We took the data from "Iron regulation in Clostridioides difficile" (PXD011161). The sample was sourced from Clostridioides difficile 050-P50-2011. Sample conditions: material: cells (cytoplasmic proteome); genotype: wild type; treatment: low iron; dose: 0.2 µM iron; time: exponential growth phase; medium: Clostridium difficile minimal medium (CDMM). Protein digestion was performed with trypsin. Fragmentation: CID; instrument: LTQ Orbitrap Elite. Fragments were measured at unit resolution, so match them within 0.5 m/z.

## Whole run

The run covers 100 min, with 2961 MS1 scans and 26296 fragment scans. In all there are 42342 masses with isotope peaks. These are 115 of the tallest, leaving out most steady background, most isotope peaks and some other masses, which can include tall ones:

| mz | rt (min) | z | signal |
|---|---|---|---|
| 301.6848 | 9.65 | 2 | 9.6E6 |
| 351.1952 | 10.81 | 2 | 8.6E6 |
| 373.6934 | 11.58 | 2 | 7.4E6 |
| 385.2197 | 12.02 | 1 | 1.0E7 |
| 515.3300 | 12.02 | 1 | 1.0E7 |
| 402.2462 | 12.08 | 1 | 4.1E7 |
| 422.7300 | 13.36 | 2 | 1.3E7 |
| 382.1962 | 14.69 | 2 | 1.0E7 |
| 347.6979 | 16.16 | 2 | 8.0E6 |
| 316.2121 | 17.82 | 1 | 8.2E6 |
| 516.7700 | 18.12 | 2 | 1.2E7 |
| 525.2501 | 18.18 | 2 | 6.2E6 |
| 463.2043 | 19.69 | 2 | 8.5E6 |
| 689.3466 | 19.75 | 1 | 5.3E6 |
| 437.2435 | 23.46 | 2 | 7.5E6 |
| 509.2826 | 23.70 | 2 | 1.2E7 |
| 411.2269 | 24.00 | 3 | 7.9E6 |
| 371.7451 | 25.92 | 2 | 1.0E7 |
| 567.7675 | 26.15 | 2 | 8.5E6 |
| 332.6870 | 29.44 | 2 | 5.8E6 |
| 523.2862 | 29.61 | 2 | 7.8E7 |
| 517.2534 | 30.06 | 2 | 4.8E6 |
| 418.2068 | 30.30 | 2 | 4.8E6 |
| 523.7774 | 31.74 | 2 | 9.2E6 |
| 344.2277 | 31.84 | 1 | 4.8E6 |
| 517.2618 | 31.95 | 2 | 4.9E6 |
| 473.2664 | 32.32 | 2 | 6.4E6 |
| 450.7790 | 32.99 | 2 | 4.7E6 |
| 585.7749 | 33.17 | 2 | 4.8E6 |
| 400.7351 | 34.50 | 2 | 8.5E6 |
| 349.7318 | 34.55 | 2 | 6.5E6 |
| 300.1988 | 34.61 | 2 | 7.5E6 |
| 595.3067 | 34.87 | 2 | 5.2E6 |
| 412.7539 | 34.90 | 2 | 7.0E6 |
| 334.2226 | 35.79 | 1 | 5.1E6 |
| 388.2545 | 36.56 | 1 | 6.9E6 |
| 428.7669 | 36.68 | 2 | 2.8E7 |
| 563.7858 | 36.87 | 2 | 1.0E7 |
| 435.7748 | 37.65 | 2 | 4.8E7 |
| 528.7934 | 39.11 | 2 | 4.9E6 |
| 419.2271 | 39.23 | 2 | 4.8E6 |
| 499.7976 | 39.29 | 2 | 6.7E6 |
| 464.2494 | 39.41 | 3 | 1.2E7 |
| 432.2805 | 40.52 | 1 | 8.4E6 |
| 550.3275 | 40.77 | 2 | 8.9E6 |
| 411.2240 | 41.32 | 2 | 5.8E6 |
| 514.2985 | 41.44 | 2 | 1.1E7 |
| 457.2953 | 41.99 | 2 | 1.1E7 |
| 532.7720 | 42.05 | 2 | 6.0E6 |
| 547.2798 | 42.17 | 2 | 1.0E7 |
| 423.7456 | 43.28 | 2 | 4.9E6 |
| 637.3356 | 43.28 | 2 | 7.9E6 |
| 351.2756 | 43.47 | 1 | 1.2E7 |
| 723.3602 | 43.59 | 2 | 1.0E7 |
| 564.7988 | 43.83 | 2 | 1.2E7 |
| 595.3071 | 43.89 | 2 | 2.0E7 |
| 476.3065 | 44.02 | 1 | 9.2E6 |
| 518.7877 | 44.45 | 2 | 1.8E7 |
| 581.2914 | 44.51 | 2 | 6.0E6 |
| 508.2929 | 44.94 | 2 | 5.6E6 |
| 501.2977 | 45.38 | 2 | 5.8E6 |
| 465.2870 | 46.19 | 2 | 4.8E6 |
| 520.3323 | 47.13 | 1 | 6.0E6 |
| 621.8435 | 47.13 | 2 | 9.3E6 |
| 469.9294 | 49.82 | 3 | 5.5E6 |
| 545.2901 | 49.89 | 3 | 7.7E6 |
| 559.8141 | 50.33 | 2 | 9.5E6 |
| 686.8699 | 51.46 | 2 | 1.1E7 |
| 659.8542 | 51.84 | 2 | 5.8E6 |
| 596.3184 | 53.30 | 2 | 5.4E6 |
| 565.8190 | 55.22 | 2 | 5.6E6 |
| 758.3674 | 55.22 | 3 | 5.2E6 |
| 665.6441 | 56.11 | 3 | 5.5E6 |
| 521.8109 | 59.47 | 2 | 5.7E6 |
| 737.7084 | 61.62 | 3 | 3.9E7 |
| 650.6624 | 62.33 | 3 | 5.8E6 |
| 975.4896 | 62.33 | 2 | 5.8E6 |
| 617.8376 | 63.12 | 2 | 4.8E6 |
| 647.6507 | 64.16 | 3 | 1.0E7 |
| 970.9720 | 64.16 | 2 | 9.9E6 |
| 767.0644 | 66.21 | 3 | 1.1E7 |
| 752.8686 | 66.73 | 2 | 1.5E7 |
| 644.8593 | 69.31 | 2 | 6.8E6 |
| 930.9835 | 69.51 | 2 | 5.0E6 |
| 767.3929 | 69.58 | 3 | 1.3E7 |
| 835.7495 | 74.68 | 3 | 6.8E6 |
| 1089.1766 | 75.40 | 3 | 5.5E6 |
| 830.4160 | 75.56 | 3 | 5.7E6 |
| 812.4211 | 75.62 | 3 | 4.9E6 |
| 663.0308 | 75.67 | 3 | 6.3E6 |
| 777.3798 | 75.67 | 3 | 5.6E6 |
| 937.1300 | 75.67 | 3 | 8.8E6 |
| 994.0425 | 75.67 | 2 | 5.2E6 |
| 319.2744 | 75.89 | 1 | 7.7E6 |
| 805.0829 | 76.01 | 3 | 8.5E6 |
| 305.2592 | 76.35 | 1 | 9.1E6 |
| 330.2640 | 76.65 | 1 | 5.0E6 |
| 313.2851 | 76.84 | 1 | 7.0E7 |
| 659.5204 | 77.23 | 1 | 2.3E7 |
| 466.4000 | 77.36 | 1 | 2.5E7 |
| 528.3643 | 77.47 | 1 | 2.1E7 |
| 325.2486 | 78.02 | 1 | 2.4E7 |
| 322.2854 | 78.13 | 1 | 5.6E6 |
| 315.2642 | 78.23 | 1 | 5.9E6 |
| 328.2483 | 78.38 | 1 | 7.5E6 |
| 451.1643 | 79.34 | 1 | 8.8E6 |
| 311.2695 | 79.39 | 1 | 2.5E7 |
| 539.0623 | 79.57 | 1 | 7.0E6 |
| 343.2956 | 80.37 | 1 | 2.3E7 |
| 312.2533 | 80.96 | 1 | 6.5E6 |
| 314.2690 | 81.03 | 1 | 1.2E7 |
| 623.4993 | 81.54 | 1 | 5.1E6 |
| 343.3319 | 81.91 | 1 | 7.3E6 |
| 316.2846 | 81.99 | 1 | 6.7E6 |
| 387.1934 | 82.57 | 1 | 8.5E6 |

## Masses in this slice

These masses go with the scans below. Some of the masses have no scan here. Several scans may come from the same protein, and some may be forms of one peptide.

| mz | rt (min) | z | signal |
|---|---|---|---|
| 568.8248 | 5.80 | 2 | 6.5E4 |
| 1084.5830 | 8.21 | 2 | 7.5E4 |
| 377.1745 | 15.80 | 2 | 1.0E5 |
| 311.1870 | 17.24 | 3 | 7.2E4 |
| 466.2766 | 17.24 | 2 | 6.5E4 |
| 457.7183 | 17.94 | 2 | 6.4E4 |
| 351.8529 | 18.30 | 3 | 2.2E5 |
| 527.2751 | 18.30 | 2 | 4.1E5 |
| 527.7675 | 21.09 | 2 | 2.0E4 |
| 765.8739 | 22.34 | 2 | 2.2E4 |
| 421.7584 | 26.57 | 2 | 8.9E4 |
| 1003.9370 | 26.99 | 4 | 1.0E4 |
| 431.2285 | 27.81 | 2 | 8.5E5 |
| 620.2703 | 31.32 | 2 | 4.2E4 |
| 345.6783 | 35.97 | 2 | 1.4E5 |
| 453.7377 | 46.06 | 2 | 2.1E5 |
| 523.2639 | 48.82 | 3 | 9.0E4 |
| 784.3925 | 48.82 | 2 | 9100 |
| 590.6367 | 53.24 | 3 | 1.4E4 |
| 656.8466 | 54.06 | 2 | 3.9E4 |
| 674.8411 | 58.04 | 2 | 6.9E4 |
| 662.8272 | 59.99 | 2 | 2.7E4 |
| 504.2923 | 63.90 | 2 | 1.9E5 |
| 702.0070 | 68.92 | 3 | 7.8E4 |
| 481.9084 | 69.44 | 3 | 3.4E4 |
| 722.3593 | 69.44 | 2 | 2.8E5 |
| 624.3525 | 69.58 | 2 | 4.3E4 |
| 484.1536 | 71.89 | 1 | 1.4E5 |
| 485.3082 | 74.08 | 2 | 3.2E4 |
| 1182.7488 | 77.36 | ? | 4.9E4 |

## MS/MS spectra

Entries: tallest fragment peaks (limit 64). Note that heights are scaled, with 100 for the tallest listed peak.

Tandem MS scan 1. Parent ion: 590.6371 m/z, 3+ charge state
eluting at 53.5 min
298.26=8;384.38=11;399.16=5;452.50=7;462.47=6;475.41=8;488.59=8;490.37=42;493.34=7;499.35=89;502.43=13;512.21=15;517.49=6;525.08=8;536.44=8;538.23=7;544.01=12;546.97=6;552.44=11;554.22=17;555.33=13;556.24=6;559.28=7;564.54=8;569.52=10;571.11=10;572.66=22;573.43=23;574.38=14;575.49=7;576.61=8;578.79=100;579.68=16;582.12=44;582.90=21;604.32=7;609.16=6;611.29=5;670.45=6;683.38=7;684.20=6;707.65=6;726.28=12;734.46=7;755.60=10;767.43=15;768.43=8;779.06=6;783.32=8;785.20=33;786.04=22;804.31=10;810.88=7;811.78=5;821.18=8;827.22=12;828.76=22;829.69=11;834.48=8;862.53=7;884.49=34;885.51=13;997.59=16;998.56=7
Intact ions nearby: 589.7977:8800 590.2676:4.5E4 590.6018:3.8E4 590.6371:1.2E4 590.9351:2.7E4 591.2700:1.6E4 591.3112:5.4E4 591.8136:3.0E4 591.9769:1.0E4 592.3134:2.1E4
Fragment ions: no assignments
First choice: unknown

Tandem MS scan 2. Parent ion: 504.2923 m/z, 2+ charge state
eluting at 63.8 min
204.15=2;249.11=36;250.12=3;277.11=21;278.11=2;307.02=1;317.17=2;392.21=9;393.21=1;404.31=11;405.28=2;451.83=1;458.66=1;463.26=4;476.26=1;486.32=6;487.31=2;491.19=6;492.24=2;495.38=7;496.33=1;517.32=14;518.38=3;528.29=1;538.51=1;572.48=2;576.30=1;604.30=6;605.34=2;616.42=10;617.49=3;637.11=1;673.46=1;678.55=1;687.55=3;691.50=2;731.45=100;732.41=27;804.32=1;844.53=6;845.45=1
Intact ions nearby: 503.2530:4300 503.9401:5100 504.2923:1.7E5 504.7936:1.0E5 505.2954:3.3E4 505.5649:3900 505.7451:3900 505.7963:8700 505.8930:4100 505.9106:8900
Fragment ions: 204.15: y2, 317.17: y3, 404.31: y4, 517.32: y5, 616.42: y6, 731.45: y7, 844.53: y8, 277.11: b2, 392.21: b3, 491.19: b4, 604.30: b5, 249.11: a2, 463.26: a4, 495.38: p-H2O^2, 393.21: b3 iso1, 405.28: y4 iso1, 492.24: b4 iso1, 518.38: y5 iso1, 605.34: b5 iso1, 617.49: y6 iso1, 732.41: y7 iso1, 845.45: y8 iso1
First choice: YLDVLSLGK - 99%
Source protein: ABC transporter iron-family permease (fhuB_1, A0AAX3GXD8)

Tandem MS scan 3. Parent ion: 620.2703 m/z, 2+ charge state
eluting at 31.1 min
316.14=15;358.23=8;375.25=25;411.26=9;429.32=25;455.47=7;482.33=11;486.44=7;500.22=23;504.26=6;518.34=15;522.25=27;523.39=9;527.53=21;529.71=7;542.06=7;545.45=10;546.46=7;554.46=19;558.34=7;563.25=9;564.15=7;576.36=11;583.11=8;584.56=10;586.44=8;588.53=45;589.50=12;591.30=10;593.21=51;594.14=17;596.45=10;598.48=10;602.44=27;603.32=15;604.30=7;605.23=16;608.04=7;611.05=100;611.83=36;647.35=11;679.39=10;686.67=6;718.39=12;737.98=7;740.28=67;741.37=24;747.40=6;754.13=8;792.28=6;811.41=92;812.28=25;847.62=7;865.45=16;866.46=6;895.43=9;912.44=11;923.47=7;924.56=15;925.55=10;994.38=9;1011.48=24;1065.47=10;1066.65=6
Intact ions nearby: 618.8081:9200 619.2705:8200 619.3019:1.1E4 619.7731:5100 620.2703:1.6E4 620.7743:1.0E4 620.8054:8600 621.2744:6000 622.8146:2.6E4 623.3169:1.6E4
Fragment ions: 375.25: y3, 522.25: y4, 593.21: y5, 740.28: y6, 811.41: y7, 924.56: y8, 527.53: y9^2, 316.14: b3, 429.32: b4, 500.22: b5, 647.35: b6, 718.39: b7, 865.45: b8, 994.38: b9, 1065.47: b10, 358.23: y3-NH3, 504.26: y4-H2O, 411.26: b4-H2O, 482.33: b5-H2O, 611.05: p-H2O^2, 523.39: y4 iso1, 594.14: y5 iso1, 741.37: y6 iso1, 812.28: y7 iso1, 866.46: b8 iso1, 925.55: y8 iso1, 1066.65: b10 iso1
First choice: ADELAM(+15.99)AM(+15.99)EAR - 99%
Source protein: Energy-coupling factor transporter transmembrane protein EcfT (cbiQ_2, A0AAX3H4R6)

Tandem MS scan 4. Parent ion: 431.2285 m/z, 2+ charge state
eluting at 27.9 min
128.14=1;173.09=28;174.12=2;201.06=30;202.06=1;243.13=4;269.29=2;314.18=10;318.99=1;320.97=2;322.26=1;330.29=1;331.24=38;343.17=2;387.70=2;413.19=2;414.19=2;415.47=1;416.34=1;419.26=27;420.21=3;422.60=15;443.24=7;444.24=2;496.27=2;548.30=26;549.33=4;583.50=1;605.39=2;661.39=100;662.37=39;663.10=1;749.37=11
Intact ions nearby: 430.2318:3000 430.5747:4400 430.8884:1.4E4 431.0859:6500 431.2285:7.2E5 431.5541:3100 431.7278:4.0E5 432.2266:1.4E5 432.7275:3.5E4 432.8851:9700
Fragment ions: 419.26: y3, 548.30: y4, 661.39: y5, 331.24: y5^2, 201.06: b2, 314.18: b3, 443.24: b4, 173.09: a2, 420.21: y3 iso1, 444.24: b4 iso1, 549.33: y4 iso1, 662.37: y5 iso1
First choice: SIIEPM(+15.99)R - 99%
Source protein: Oxidative stress glutamate synthase (gltB, A0AB74QB90)

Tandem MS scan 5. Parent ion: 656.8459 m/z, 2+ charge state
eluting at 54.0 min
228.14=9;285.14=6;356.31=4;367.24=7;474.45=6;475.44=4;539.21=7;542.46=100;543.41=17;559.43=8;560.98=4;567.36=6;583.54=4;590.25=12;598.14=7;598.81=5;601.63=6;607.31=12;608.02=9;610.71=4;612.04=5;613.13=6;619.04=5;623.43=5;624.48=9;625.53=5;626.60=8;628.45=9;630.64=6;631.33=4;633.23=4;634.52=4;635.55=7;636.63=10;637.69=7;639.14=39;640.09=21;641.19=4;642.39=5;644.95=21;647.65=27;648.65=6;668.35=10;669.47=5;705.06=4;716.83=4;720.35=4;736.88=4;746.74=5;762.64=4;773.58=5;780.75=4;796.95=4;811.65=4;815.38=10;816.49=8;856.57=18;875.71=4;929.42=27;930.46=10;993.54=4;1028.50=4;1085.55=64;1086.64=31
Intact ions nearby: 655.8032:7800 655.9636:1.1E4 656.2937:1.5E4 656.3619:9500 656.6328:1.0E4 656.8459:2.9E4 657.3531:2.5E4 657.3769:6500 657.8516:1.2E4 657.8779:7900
Fragment ions: 567.36: y5, 668.35: y6, 815.38: y7, 929.42: y8, 1028.50: y9, 1085.55: y10, 607.31: y11^2, 228.14: b2, 285.14: b3, 356.31: a4, 647.65: p-H2O^2, 669.47: y6 iso1, 930.46: y8 iso1, 1086.64: y10 iso1
First choice: VQGVNFTSIYGK - 99%
Source protein: Predicted phosphoadenosine phosphosulfate sulfotransferase (SAMEA1710456_02457, A0AAX3H194)

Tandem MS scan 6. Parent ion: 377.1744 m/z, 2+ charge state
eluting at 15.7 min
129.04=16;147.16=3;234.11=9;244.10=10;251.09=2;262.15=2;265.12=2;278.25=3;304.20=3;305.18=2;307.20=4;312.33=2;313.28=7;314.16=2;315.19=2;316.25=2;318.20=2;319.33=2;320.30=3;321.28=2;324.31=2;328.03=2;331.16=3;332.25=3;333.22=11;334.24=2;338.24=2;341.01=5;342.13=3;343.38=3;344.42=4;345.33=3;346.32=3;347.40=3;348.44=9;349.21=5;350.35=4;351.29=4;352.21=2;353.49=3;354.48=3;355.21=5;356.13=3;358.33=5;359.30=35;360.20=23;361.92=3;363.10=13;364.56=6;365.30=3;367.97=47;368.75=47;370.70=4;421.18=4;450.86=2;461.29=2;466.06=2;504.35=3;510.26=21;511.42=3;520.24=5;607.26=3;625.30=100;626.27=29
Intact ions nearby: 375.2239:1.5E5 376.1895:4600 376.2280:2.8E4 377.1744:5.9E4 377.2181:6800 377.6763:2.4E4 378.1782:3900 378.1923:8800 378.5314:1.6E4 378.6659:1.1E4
Fragment ions: 147.16: y1, 234.11: y2, 363.10: y3, 510.26: y4, 625.30: y5, 129.04: b2, 244.10: b3, 520.24: b5, 367.97: p-H2O^2, 511.42: y4 iso1, 626.27: y5 iso1
First choice: GADFESK - 99%
Source protein: Energy-coupling factor transporter transmembrane protein EcfT (cbiQ_2, A0AAX3H4R6)

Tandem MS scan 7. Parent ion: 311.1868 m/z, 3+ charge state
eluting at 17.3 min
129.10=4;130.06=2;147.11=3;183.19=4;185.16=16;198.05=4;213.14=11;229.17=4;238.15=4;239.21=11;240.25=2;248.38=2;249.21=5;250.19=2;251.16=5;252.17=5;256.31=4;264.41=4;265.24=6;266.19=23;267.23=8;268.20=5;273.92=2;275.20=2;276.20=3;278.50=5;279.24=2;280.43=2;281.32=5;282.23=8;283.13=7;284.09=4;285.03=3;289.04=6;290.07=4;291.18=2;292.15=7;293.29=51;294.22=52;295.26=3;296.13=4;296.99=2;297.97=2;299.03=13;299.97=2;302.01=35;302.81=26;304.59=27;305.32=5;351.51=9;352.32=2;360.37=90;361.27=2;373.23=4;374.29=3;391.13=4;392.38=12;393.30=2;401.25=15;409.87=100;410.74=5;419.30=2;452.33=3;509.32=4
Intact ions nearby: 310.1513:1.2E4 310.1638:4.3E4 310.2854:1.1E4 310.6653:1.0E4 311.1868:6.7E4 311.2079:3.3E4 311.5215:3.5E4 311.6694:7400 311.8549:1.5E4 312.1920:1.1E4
Fragment ions: 147.11: y1, 360.37: y6^2, 409.87: y7^2, 213.14: b2, 293.29: b5^2, 185.16: a2
First choice: IVDKELSK - 90%
Source protein: Membrane protein (CD630_00290, Q18CB1)

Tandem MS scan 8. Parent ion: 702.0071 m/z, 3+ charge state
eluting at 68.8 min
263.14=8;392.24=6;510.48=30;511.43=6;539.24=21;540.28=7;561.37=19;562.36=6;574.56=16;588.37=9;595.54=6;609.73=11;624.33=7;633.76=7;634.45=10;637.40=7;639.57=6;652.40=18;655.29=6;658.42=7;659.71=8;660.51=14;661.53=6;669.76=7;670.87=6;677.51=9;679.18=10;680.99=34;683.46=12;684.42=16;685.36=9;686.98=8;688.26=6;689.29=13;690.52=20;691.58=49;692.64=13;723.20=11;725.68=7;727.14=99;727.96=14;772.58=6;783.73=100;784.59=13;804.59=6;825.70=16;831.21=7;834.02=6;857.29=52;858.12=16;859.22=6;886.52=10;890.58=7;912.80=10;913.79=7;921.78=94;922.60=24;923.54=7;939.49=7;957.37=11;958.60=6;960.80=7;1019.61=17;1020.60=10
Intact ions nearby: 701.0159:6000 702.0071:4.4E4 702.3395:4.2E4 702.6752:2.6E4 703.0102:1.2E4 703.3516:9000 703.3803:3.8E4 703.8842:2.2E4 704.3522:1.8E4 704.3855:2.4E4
Fragment ions: 561.37: y5, 660.51: y6, 1019.61: y9, 510.48: y9^2, 574.56: y10^2, 691.58: y12^2, 727.14: y13^2, 783.73: y14^2, 857.29: y15^2, 921.78: y16^2, 263.14: b2, 392.24: b3, 539.24: b4, 652.40: b5, 886.52: b7, 957.37: b8, 772.58: b13^2, 634.45: b5-H2O, 939.49: b8-H2O, 723.20: b12^2 or b6, 540.28: b4 iso1, 562.36: y5 iso1, 661.53: y6 iso1, 1020.60: y9 iso1
First choice: DM(+15.99)EFIAYAKPDFVTIDGR - 99%
Source protein: Oxidative stress glutamate synthase (gltB, A0AB74QB90)

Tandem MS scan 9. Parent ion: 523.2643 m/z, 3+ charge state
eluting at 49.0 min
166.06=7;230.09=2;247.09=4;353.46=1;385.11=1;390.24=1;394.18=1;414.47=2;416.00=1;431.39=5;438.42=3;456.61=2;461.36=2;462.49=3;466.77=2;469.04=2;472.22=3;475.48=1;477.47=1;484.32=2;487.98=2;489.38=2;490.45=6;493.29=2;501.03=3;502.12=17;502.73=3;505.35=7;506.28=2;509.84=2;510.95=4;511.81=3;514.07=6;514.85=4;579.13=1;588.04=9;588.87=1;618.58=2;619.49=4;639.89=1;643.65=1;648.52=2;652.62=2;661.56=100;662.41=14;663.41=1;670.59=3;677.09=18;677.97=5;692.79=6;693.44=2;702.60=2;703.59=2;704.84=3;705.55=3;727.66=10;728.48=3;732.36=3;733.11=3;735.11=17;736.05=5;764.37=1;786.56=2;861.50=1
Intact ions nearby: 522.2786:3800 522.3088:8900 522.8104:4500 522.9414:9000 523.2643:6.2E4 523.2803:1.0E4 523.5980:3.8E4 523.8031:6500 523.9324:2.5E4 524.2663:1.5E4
Fragment ions: 705.55: y6, 431.39: y8^2, 588.04: y11^2, 661.56: y12^2, 735.11: y13^2, 247.09: b2, 472.22: y4-NH3
First choice: VM(+15.99)FELAGVSEDKAR - 99%
Source protein: Large ribosomal subunit protein uL16 (rplP, Q18CG4)

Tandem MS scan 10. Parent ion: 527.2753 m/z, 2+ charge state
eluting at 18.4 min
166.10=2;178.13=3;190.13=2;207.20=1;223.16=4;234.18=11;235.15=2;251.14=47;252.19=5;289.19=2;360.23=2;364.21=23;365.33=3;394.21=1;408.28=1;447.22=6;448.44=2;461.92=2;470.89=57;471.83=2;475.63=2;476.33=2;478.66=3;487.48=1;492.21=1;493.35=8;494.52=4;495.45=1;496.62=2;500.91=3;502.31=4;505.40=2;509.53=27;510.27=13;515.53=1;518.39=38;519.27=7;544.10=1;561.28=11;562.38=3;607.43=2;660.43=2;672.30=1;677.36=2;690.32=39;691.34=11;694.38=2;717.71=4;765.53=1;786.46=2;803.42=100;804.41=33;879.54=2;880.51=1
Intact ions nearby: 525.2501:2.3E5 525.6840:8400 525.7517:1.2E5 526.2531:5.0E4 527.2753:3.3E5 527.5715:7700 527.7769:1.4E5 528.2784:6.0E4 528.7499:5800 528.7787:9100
Fragment ions: 360.23: y3, 447.22: y4, 561.28: y5, 690.32: y6, 803.42: y7, 470.89: y8^2, 251.14: b2, 364.21: b3, 493.35: b4, 607.43: b5, 786.46: y7-NH3, 461.92: y8-H2O^2, 234.18: b2-NH3, 223.16: a2, 518.39: p-H2O^2, 365.33: b3 iso1, 562.38: y5 iso1, 691.34: y6 iso1, 804.41: y7 iso1
First choice: LHIENSANR - 99%
Source protein: Oxidative stress glutamate synthase (gltB, A0AB74QB90)

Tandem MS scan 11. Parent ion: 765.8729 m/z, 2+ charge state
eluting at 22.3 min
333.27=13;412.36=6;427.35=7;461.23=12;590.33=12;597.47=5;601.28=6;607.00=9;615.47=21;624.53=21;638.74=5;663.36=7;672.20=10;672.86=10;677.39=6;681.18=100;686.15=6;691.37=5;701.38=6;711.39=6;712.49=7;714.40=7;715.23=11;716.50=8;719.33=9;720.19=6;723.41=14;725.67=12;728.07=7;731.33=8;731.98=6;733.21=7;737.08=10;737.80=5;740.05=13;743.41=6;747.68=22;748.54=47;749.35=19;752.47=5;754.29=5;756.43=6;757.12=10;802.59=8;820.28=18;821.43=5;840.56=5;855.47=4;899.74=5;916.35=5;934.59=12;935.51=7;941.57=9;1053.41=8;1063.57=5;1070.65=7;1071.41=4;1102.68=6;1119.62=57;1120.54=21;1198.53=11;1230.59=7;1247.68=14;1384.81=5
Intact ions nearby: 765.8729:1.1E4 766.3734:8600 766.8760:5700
Fragment ions: 333.27: y3, 461.23: y4, 590.33: y5, 719.33: y6, 820.28: y7, 934.59: y8, 1119.62: y10, 1247.68: y11, 624.53: y11^2, 681.18: y12^2, 412.36: b4, 597.47: b6, 711.39: b7, 941.57: b9, 1070.65: b10, 1198.53: b11, 1384.81: b13, 701.38: y6-H2O, 916.35: y8-H2O, 1102.68: y10-NH3, 1230.59: y11-NH3, 615.47: y11-H2O^2, 1053.41: b10-NH3, 757.12: p-H2O^2, 821.43: y7 iso1, 935.51: y8 iso1, 1120.54: y10 iso1
First choice: AVLQGQNTEEQGEK - 99%
Source protein: PTS glucose transporter subunit IIA (KRQ00_001811, A0A9P3TY33)

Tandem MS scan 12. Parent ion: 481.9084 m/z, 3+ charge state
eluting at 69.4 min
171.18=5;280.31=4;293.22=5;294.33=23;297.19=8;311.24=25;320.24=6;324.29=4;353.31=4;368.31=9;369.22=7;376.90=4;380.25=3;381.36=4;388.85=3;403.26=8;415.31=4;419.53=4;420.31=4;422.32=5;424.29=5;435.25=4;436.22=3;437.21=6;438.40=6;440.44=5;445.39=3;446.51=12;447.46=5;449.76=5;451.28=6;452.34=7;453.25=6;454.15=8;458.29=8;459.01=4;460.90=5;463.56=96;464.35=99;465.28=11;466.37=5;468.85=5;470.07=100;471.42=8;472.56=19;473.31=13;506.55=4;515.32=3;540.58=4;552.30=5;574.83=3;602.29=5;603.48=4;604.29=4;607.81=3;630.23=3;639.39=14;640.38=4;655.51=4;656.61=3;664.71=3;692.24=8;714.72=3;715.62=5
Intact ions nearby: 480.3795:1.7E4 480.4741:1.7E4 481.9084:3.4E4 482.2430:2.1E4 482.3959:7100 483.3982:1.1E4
Fragment ions: 451.28: y3, 552.30: y4, 639.39: y5, 415.31: b4, 692.24: b6, 403.26: b7^2, 446.51: b8^2, 640.38: y5 iso1
First choice: EGDLNYLSTYLR - 90%
Source protein: Oxidative stress glutamate synthase (gltB, A0AB74QB90)

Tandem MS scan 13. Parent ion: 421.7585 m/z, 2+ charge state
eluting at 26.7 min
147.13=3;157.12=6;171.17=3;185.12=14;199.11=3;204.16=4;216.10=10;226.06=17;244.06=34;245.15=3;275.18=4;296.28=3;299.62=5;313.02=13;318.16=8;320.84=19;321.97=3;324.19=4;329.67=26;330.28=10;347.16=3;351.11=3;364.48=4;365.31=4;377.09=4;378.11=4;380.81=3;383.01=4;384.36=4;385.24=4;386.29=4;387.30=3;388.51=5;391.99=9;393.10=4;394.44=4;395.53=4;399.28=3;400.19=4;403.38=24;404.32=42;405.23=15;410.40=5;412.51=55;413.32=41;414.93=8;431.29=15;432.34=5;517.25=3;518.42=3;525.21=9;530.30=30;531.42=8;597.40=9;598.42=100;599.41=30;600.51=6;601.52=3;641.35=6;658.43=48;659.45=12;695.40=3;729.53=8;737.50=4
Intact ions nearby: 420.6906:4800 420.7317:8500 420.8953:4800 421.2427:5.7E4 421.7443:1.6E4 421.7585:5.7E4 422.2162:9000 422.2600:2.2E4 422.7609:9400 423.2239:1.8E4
Fragment ions: 147.13: y1, 204.16: y2, 318.16: y3, 431.29: y4, 216.10: y4^2, 530.30: y5, 658.43: y6, 329.67: y6^2, 185.12: b2, 525.21: b5, 641.35: y6-NH3, 157.12: a2, 412.51: p-H2O^2, 432.34: y4 iso1, 531.42: y5 iso1, 659.45: y6 iso1
First choice: LAQVLNGK - 99%
Source protein: Membrane protein (CD630_00290, Q18CB1)

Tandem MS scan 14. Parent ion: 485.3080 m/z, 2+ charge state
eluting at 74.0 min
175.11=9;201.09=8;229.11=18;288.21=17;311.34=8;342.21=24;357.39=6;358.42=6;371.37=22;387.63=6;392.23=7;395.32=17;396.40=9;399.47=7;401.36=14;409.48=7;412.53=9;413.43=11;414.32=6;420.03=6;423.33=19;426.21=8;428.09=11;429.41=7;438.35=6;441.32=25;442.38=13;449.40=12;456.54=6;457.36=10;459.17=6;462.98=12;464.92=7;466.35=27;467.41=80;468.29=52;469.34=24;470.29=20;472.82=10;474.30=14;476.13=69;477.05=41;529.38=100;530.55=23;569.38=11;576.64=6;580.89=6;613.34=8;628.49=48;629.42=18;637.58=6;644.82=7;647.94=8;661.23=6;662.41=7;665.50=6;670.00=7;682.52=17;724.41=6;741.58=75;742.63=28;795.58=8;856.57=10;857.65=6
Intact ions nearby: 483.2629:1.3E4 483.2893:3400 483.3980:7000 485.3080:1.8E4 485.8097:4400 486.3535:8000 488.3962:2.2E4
Fragment ions: 175.11: y1, 288.21: y2, 401.36: y3, 529.38: y4, 628.49: y5, 741.58: y6, 371.37: y6^2, 856.57: y7, 229.11: b2, 342.21: b3, 441.32: b4, 569.38: b5, 682.52: b6, 795.58: b7, 423.33: b4-H2O, 665.50: b6-NH3, 201.09: a2, 476.13: p-H2O^2, 530.55: y4 iso1, 629.42: y5 iso1, 742.63: y6 iso1, 857.65: y7 iso1
First choice: IDLVQLLR - 99%
Source protein: histidine kinase (phoR_13, A0AAX3H2C6)

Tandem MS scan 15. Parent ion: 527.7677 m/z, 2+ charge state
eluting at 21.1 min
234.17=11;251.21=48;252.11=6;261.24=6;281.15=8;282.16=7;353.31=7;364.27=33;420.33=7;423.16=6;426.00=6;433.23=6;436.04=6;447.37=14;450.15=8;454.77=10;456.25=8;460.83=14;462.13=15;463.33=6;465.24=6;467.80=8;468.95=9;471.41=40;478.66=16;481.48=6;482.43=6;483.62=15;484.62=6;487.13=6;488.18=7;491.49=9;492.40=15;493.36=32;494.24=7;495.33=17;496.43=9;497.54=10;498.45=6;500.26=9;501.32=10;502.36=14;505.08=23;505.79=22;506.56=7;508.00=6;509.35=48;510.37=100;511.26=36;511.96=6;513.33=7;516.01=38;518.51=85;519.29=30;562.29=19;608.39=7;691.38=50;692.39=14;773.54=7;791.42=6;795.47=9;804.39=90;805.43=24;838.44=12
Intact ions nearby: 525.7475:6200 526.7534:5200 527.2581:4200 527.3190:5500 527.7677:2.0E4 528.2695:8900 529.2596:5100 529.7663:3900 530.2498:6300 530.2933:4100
Against scan 10, the neutral mass is about 0.98 Da heavier. Recurring here: that scan's b2, b3, b4 and y4.
Fragment ions: 447.37: y4, 562.29: y5, 691.38: y6, 804.39: y7, 471.41: y8^2, 251.21: b2, 364.27: b3, 493.36: b4, 608.39: b5, 518.51: p-H2O^2, 494.24: b4 iso1, 692.39: y6 iso1, 805.43: y7 iso1
First choice: LHIEN(+0.98)SANR - 95%
Source protein: Oxidative stress glutamate synthase (gltB, A0AB74QB90)

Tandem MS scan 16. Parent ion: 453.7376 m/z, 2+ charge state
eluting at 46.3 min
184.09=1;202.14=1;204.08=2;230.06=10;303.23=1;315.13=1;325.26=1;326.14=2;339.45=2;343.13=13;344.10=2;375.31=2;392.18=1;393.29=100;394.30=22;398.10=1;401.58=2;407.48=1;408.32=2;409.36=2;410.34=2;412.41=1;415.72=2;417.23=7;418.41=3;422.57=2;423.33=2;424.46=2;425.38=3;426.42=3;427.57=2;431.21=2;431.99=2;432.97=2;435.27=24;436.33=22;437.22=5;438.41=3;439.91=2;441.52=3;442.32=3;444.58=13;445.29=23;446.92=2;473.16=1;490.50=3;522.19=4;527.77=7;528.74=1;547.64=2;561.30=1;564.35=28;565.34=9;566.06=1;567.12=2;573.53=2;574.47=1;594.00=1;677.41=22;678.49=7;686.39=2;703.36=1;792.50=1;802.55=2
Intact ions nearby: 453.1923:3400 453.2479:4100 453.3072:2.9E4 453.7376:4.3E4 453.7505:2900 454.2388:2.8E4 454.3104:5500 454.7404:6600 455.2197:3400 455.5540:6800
Fragment ions: 417.23: y4, 564.35: y5, 677.41: y6, 230.06: b2, 343.13: b3, 686.39: b6-NH3, 444.58: p-H2O^2, 418.41: y4 iso1, 565.34: y5 iso1, 678.49: y6 iso1
First choice: NDLFNVGK - 99%
Source protein: Membrane protein (CD630_00290, Q18CB1)

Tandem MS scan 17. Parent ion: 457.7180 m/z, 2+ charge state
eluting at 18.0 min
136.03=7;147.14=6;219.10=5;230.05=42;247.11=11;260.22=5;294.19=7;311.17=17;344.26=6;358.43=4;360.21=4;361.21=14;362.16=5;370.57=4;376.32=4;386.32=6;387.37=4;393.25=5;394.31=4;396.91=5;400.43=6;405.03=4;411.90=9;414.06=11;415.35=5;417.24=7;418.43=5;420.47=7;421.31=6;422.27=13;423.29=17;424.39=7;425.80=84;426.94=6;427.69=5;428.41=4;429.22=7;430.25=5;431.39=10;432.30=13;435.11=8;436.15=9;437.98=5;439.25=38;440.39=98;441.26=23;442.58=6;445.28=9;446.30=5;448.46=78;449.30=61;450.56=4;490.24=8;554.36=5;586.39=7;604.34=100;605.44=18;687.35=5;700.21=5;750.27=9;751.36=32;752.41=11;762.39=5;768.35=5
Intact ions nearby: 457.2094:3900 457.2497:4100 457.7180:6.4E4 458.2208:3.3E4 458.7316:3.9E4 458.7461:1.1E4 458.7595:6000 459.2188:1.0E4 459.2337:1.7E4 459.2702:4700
Fragment ions: 147.14: y1, 260.22: y2, 361.21: y3, 490.24: y4, 604.34: y5, 751.36: y6, 311.17: b2, 768.35: b6, 344.26: y3-NH3, 586.39: y5-H2O, 750.27: b6-H2O, 448.46: p-H2O^2, 605.44: y5 iso1, 752.41: y6 iso1
First choice: YM(+15.99)NETIK - 99%
Source protein: Membrane protein (CD630_00290, Q18CB1)

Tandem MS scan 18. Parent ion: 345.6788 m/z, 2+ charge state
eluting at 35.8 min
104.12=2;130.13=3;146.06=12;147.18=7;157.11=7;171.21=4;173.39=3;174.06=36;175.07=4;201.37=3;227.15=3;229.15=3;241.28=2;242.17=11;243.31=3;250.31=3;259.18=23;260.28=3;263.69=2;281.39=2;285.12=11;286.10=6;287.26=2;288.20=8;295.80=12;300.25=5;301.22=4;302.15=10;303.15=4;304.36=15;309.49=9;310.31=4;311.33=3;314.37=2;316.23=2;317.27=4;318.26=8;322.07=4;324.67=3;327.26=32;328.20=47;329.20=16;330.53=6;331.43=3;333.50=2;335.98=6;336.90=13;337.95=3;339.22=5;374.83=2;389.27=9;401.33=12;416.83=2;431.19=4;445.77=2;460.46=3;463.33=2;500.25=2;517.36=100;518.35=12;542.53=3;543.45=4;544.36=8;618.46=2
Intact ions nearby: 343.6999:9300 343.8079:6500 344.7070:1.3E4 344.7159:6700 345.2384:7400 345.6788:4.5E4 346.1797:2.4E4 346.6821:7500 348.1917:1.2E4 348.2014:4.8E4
Fragment ions: no assignments
First choice: no confident match

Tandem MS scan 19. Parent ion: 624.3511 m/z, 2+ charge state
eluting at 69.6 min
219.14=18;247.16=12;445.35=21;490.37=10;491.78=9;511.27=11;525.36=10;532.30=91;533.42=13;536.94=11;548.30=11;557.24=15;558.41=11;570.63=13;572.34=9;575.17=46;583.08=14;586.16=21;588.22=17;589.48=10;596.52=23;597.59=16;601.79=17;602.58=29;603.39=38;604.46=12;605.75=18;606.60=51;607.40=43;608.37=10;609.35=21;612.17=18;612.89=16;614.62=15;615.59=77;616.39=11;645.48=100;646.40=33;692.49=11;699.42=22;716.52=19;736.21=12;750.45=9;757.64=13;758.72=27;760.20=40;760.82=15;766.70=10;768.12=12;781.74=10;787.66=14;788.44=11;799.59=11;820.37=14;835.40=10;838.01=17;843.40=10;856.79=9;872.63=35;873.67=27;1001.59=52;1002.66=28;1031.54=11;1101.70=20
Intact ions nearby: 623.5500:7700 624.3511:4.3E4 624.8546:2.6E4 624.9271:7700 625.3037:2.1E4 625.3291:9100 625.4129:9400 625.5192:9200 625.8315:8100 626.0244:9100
Fragment ions: 445.35: y4, 532.30: y5, 645.48: y6, 872.63: y8, 1001.59: y9, 575.17: y10^2, 247.16: b2, 490.37: b4, 603.39: b5, 716.52: b6, 1101.70: b10, 699.42: b6-NH3, 219.14: a2, 615.59: p-H2O^2, 533.42: y5 iso1, 604.46: b5 iso1, 646.40: y6 iso1, 1002.66: y9 iso1
First choice: VFENLLSNIAK - 99%
Source protein: histidine kinase (phoR_13, A0AAX3H2C6)

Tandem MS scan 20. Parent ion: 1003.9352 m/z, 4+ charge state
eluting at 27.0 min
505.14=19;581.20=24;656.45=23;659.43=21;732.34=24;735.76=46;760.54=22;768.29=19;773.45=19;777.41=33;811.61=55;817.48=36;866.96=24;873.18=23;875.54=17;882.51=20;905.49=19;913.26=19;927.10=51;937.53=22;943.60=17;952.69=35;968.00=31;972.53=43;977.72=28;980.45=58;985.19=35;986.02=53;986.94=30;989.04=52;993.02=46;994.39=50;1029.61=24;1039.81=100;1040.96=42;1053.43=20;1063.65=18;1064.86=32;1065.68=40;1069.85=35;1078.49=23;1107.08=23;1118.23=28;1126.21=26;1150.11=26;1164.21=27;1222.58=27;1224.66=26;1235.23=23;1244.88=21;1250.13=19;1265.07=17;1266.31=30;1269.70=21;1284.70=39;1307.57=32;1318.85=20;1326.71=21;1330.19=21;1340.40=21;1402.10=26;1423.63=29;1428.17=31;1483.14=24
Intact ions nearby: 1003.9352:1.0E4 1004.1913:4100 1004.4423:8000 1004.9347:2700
Fragment ions: no assignments
First choice: no peptide assigned

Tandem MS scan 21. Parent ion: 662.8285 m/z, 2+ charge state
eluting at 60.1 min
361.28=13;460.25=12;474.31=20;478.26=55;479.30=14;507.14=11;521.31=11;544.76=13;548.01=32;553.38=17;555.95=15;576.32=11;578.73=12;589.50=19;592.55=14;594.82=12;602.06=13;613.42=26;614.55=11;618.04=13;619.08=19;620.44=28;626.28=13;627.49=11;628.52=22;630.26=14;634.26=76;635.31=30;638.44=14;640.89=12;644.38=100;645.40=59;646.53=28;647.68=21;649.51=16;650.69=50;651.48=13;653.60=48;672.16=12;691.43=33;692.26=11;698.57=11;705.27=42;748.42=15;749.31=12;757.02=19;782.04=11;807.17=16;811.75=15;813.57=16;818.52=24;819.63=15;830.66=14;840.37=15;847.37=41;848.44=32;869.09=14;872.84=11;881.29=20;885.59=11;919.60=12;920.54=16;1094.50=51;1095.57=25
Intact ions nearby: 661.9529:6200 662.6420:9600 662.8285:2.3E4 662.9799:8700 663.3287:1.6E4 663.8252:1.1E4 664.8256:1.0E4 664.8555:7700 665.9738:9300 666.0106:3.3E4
Fragment ions: 478.26: y4, 634.26: y6, 705.27: y7, 818.52: y8, 474.31: y9^2, 1094.50: y10, 548.01: y10^2, 613.42: y11^2, 507.14: b4, 620.44: b5, 691.43: b6, 748.42: b7, 847.37: b8, 460.25: y4-H2O, 653.60: p-H2O^2, 635.31: y6 iso1, 692.26: b6 iso1, 819.63: y8 iso1, 1095.57: y10 iso1
First choice: VMFELAGVSEDK - 99%
Source protein: Large ribosomal subunit protein uL16 (rplP, Q18CG4)

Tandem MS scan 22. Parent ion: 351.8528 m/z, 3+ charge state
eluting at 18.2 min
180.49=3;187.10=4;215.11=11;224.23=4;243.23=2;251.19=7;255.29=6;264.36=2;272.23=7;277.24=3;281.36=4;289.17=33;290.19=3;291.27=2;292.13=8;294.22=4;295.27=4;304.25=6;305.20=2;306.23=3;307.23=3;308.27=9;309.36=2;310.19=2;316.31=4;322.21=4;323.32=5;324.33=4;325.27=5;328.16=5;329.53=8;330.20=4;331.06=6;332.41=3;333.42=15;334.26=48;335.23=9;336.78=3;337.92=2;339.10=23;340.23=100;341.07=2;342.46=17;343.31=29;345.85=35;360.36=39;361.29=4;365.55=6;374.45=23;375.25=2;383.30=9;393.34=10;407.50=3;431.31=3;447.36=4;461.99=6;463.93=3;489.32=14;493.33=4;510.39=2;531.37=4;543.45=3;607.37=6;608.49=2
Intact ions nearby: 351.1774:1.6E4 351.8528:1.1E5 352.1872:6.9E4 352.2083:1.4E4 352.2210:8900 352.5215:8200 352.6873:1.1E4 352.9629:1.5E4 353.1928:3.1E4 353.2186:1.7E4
Same neutral mass as scan 10, at another charge and at about the same time. The peaks in common include that scan's b2, b4, b5, y3 and y4.
Fragment ions: 289.17: y2, 360.36: y3, 447.36: y4, 345.85: y6^2, 251.19: b2, 493.33: b4, 607.37: b5, 383.30: b7^2, 343.31: y3-NH3, 215.11: y4-H2O^2, 393.34: y7-H2O^2, 374.45: b7-H2O^2, 339.10: b6-H2O^2 or b6-NH3^2, 361.29: y3 iso1, 608.49: b5 iso1
First choice: LHIENSANR - 98%
Source protein: Oxidative stress glutamate synthase (gltB, A0AB74QB90)

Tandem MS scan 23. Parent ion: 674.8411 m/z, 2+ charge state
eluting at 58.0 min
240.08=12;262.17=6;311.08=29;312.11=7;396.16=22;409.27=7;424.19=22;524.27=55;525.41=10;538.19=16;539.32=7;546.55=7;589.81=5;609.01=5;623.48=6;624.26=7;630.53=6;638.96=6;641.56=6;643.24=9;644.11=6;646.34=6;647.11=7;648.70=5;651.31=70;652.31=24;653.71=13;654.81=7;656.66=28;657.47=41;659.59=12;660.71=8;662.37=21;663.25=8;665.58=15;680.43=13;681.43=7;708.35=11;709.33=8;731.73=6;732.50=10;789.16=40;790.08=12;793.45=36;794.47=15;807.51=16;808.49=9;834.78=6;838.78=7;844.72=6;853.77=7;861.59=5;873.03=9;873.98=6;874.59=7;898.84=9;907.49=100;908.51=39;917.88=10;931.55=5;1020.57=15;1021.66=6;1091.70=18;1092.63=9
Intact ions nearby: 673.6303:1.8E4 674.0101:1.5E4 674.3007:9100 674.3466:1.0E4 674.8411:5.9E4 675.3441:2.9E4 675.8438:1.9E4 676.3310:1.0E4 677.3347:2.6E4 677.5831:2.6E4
Fragment ions: 262.17: y2, 409.27: y3, 524.27: y4, 623.48: y5, 680.43: y6, 793.45: y7, 907.49: y8, 1020.57: y9, 1091.70: y10, 662.37: y6-H2O, 240.08: b2-H2O, 311.08: b3-H2O, 424.19: b4-H2O, 651.31: b6-H2O, 708.35: b7-H2O, 807.51: b8-H2O, 525.41: y4 iso1, 652.31: b6-H2O iso1, 681.43: y6 iso1, 794.47: y7 iso1, 908.51: y8 iso1, 1021.66: y9 iso1, 1092.63: y10 iso1
First choice: EQAINLGVDFDK - 99%
Source protein: ABC transporter iron-family permease (fhuB_1, A0AAX3GXD8)

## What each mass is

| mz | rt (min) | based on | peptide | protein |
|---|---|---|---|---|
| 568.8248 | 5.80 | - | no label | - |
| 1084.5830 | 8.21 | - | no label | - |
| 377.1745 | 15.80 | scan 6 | GADFESK | Energy-coupling factor transporter transmembrane protein EcfT (A0AAX3H4R6) |
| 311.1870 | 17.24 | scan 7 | IVDKELSK | Membrane protein (Q18CB1) |
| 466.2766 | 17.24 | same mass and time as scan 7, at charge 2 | IVDKELSK | Membrane protein (Q18CB1) |
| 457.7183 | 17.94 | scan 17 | YM(+15.99)NETIK | Membrane protein (Q18CB1) |
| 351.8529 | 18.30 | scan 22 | LHIENSANR | gltB |
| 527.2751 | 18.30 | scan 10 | LHIENSANR | gltB |
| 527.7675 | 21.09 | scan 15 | LHIEN(+0.98)SANR | gltB |
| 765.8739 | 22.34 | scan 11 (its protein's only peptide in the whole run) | AVLQGQNTEEQGEK | PTS glucose transporter subunit IIA (A0A9P3TY33) (rests on one peptide) |
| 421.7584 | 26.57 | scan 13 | LAQVLNGK | Membrane protein (Q18CB1) |
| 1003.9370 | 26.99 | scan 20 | no label | - |
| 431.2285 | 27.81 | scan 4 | SIIEPM(+15.99)R | gltB |
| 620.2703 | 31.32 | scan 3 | ADELAM(+15.99)AM(+15.99)EAR | Energy-coupling factor transporter transmembrane protein EcfT (A0AAX3H4R6) |
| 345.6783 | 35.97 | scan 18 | no label | - |
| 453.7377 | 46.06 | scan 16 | NDLFNVGK | Membrane protein (Q18CB1) |
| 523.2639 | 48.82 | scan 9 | VM(+15.99)FELAGVSEDKAR | rplP |
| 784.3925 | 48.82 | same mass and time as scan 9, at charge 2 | VM(+15.99)FELAGVSEDKAR | rplP |
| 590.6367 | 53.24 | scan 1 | no label | - |
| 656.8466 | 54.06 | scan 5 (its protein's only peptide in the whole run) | VQGVNFTSIYGK | Predicted phosphoadenosine phosphosulfate sulfotransferase (A0AAX3H194) (rests on one peptide) |
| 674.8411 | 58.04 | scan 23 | EQAINLGVDFDK | ABC transporter iron-family permease (A0AAX3GXD8) |
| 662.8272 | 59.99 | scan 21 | VMFELAGVSEDK | rplP |
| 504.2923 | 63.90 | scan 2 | YLDVLSLGK | ABC transporter iron-family permease (A0AAX3GXD8) |
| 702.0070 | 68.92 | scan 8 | DM(+15.99)EFIAYAKPDFVTIDGR | gltB |
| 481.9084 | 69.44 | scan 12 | EGDLNYLSTYLR | gltB |
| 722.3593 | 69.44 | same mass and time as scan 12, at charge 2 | EGDLNYLSTYLR | gltB |
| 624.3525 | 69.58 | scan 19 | VFENLLSNIAK | histidine kinase (A0AAX3H2C6) |
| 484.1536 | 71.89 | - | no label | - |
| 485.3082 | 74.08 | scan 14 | IDLVQLLR | histidine kinase (A0AAX3H2C6) |
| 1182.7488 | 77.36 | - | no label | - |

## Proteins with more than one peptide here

- Scans 2 and 23: 2 peptides of ABC transporter iron-family permease (fhuB_1, A0AAX3GXD8). These scans cover residues 201-221 of its 318 residues.
- Scans 3 and 6: 2 peptides of Energy-coupling factor transporter transmembrane protein EcfT (cbiQ_2, A0AAX3H4R6). These scans cover residues 185-191 and 215-225 of its 267 residues.
- Scans 4, 8, 10, 12, 15 and 22: 4 peptides of Oxidative stress glutamate synthase (gltB, A0AB74QB90). These scans cover residues 71-82, 103-109, 307-324 and 424-432 of its 480 residues.
- Scans 7, 13, 16 and 17: 4 peptides of Membrane protein (CD630_00290, Q18CB1). These scans cover residues 72-79, 137-144, 259-266 and 337-343 of its 364 residues.
- Scans 9 and 21: 2 peptides of Large ribosomal subunit protein uL16 (rplP, Q18CG4). These scans cover residues 102-115 of its 143 residues.
- Scans 14 and 19: 2 peptides of histidine kinase (phoR_13, A0AAX3H2C6). These scans cover residues 533-540 and 578-588 of its 690 residues.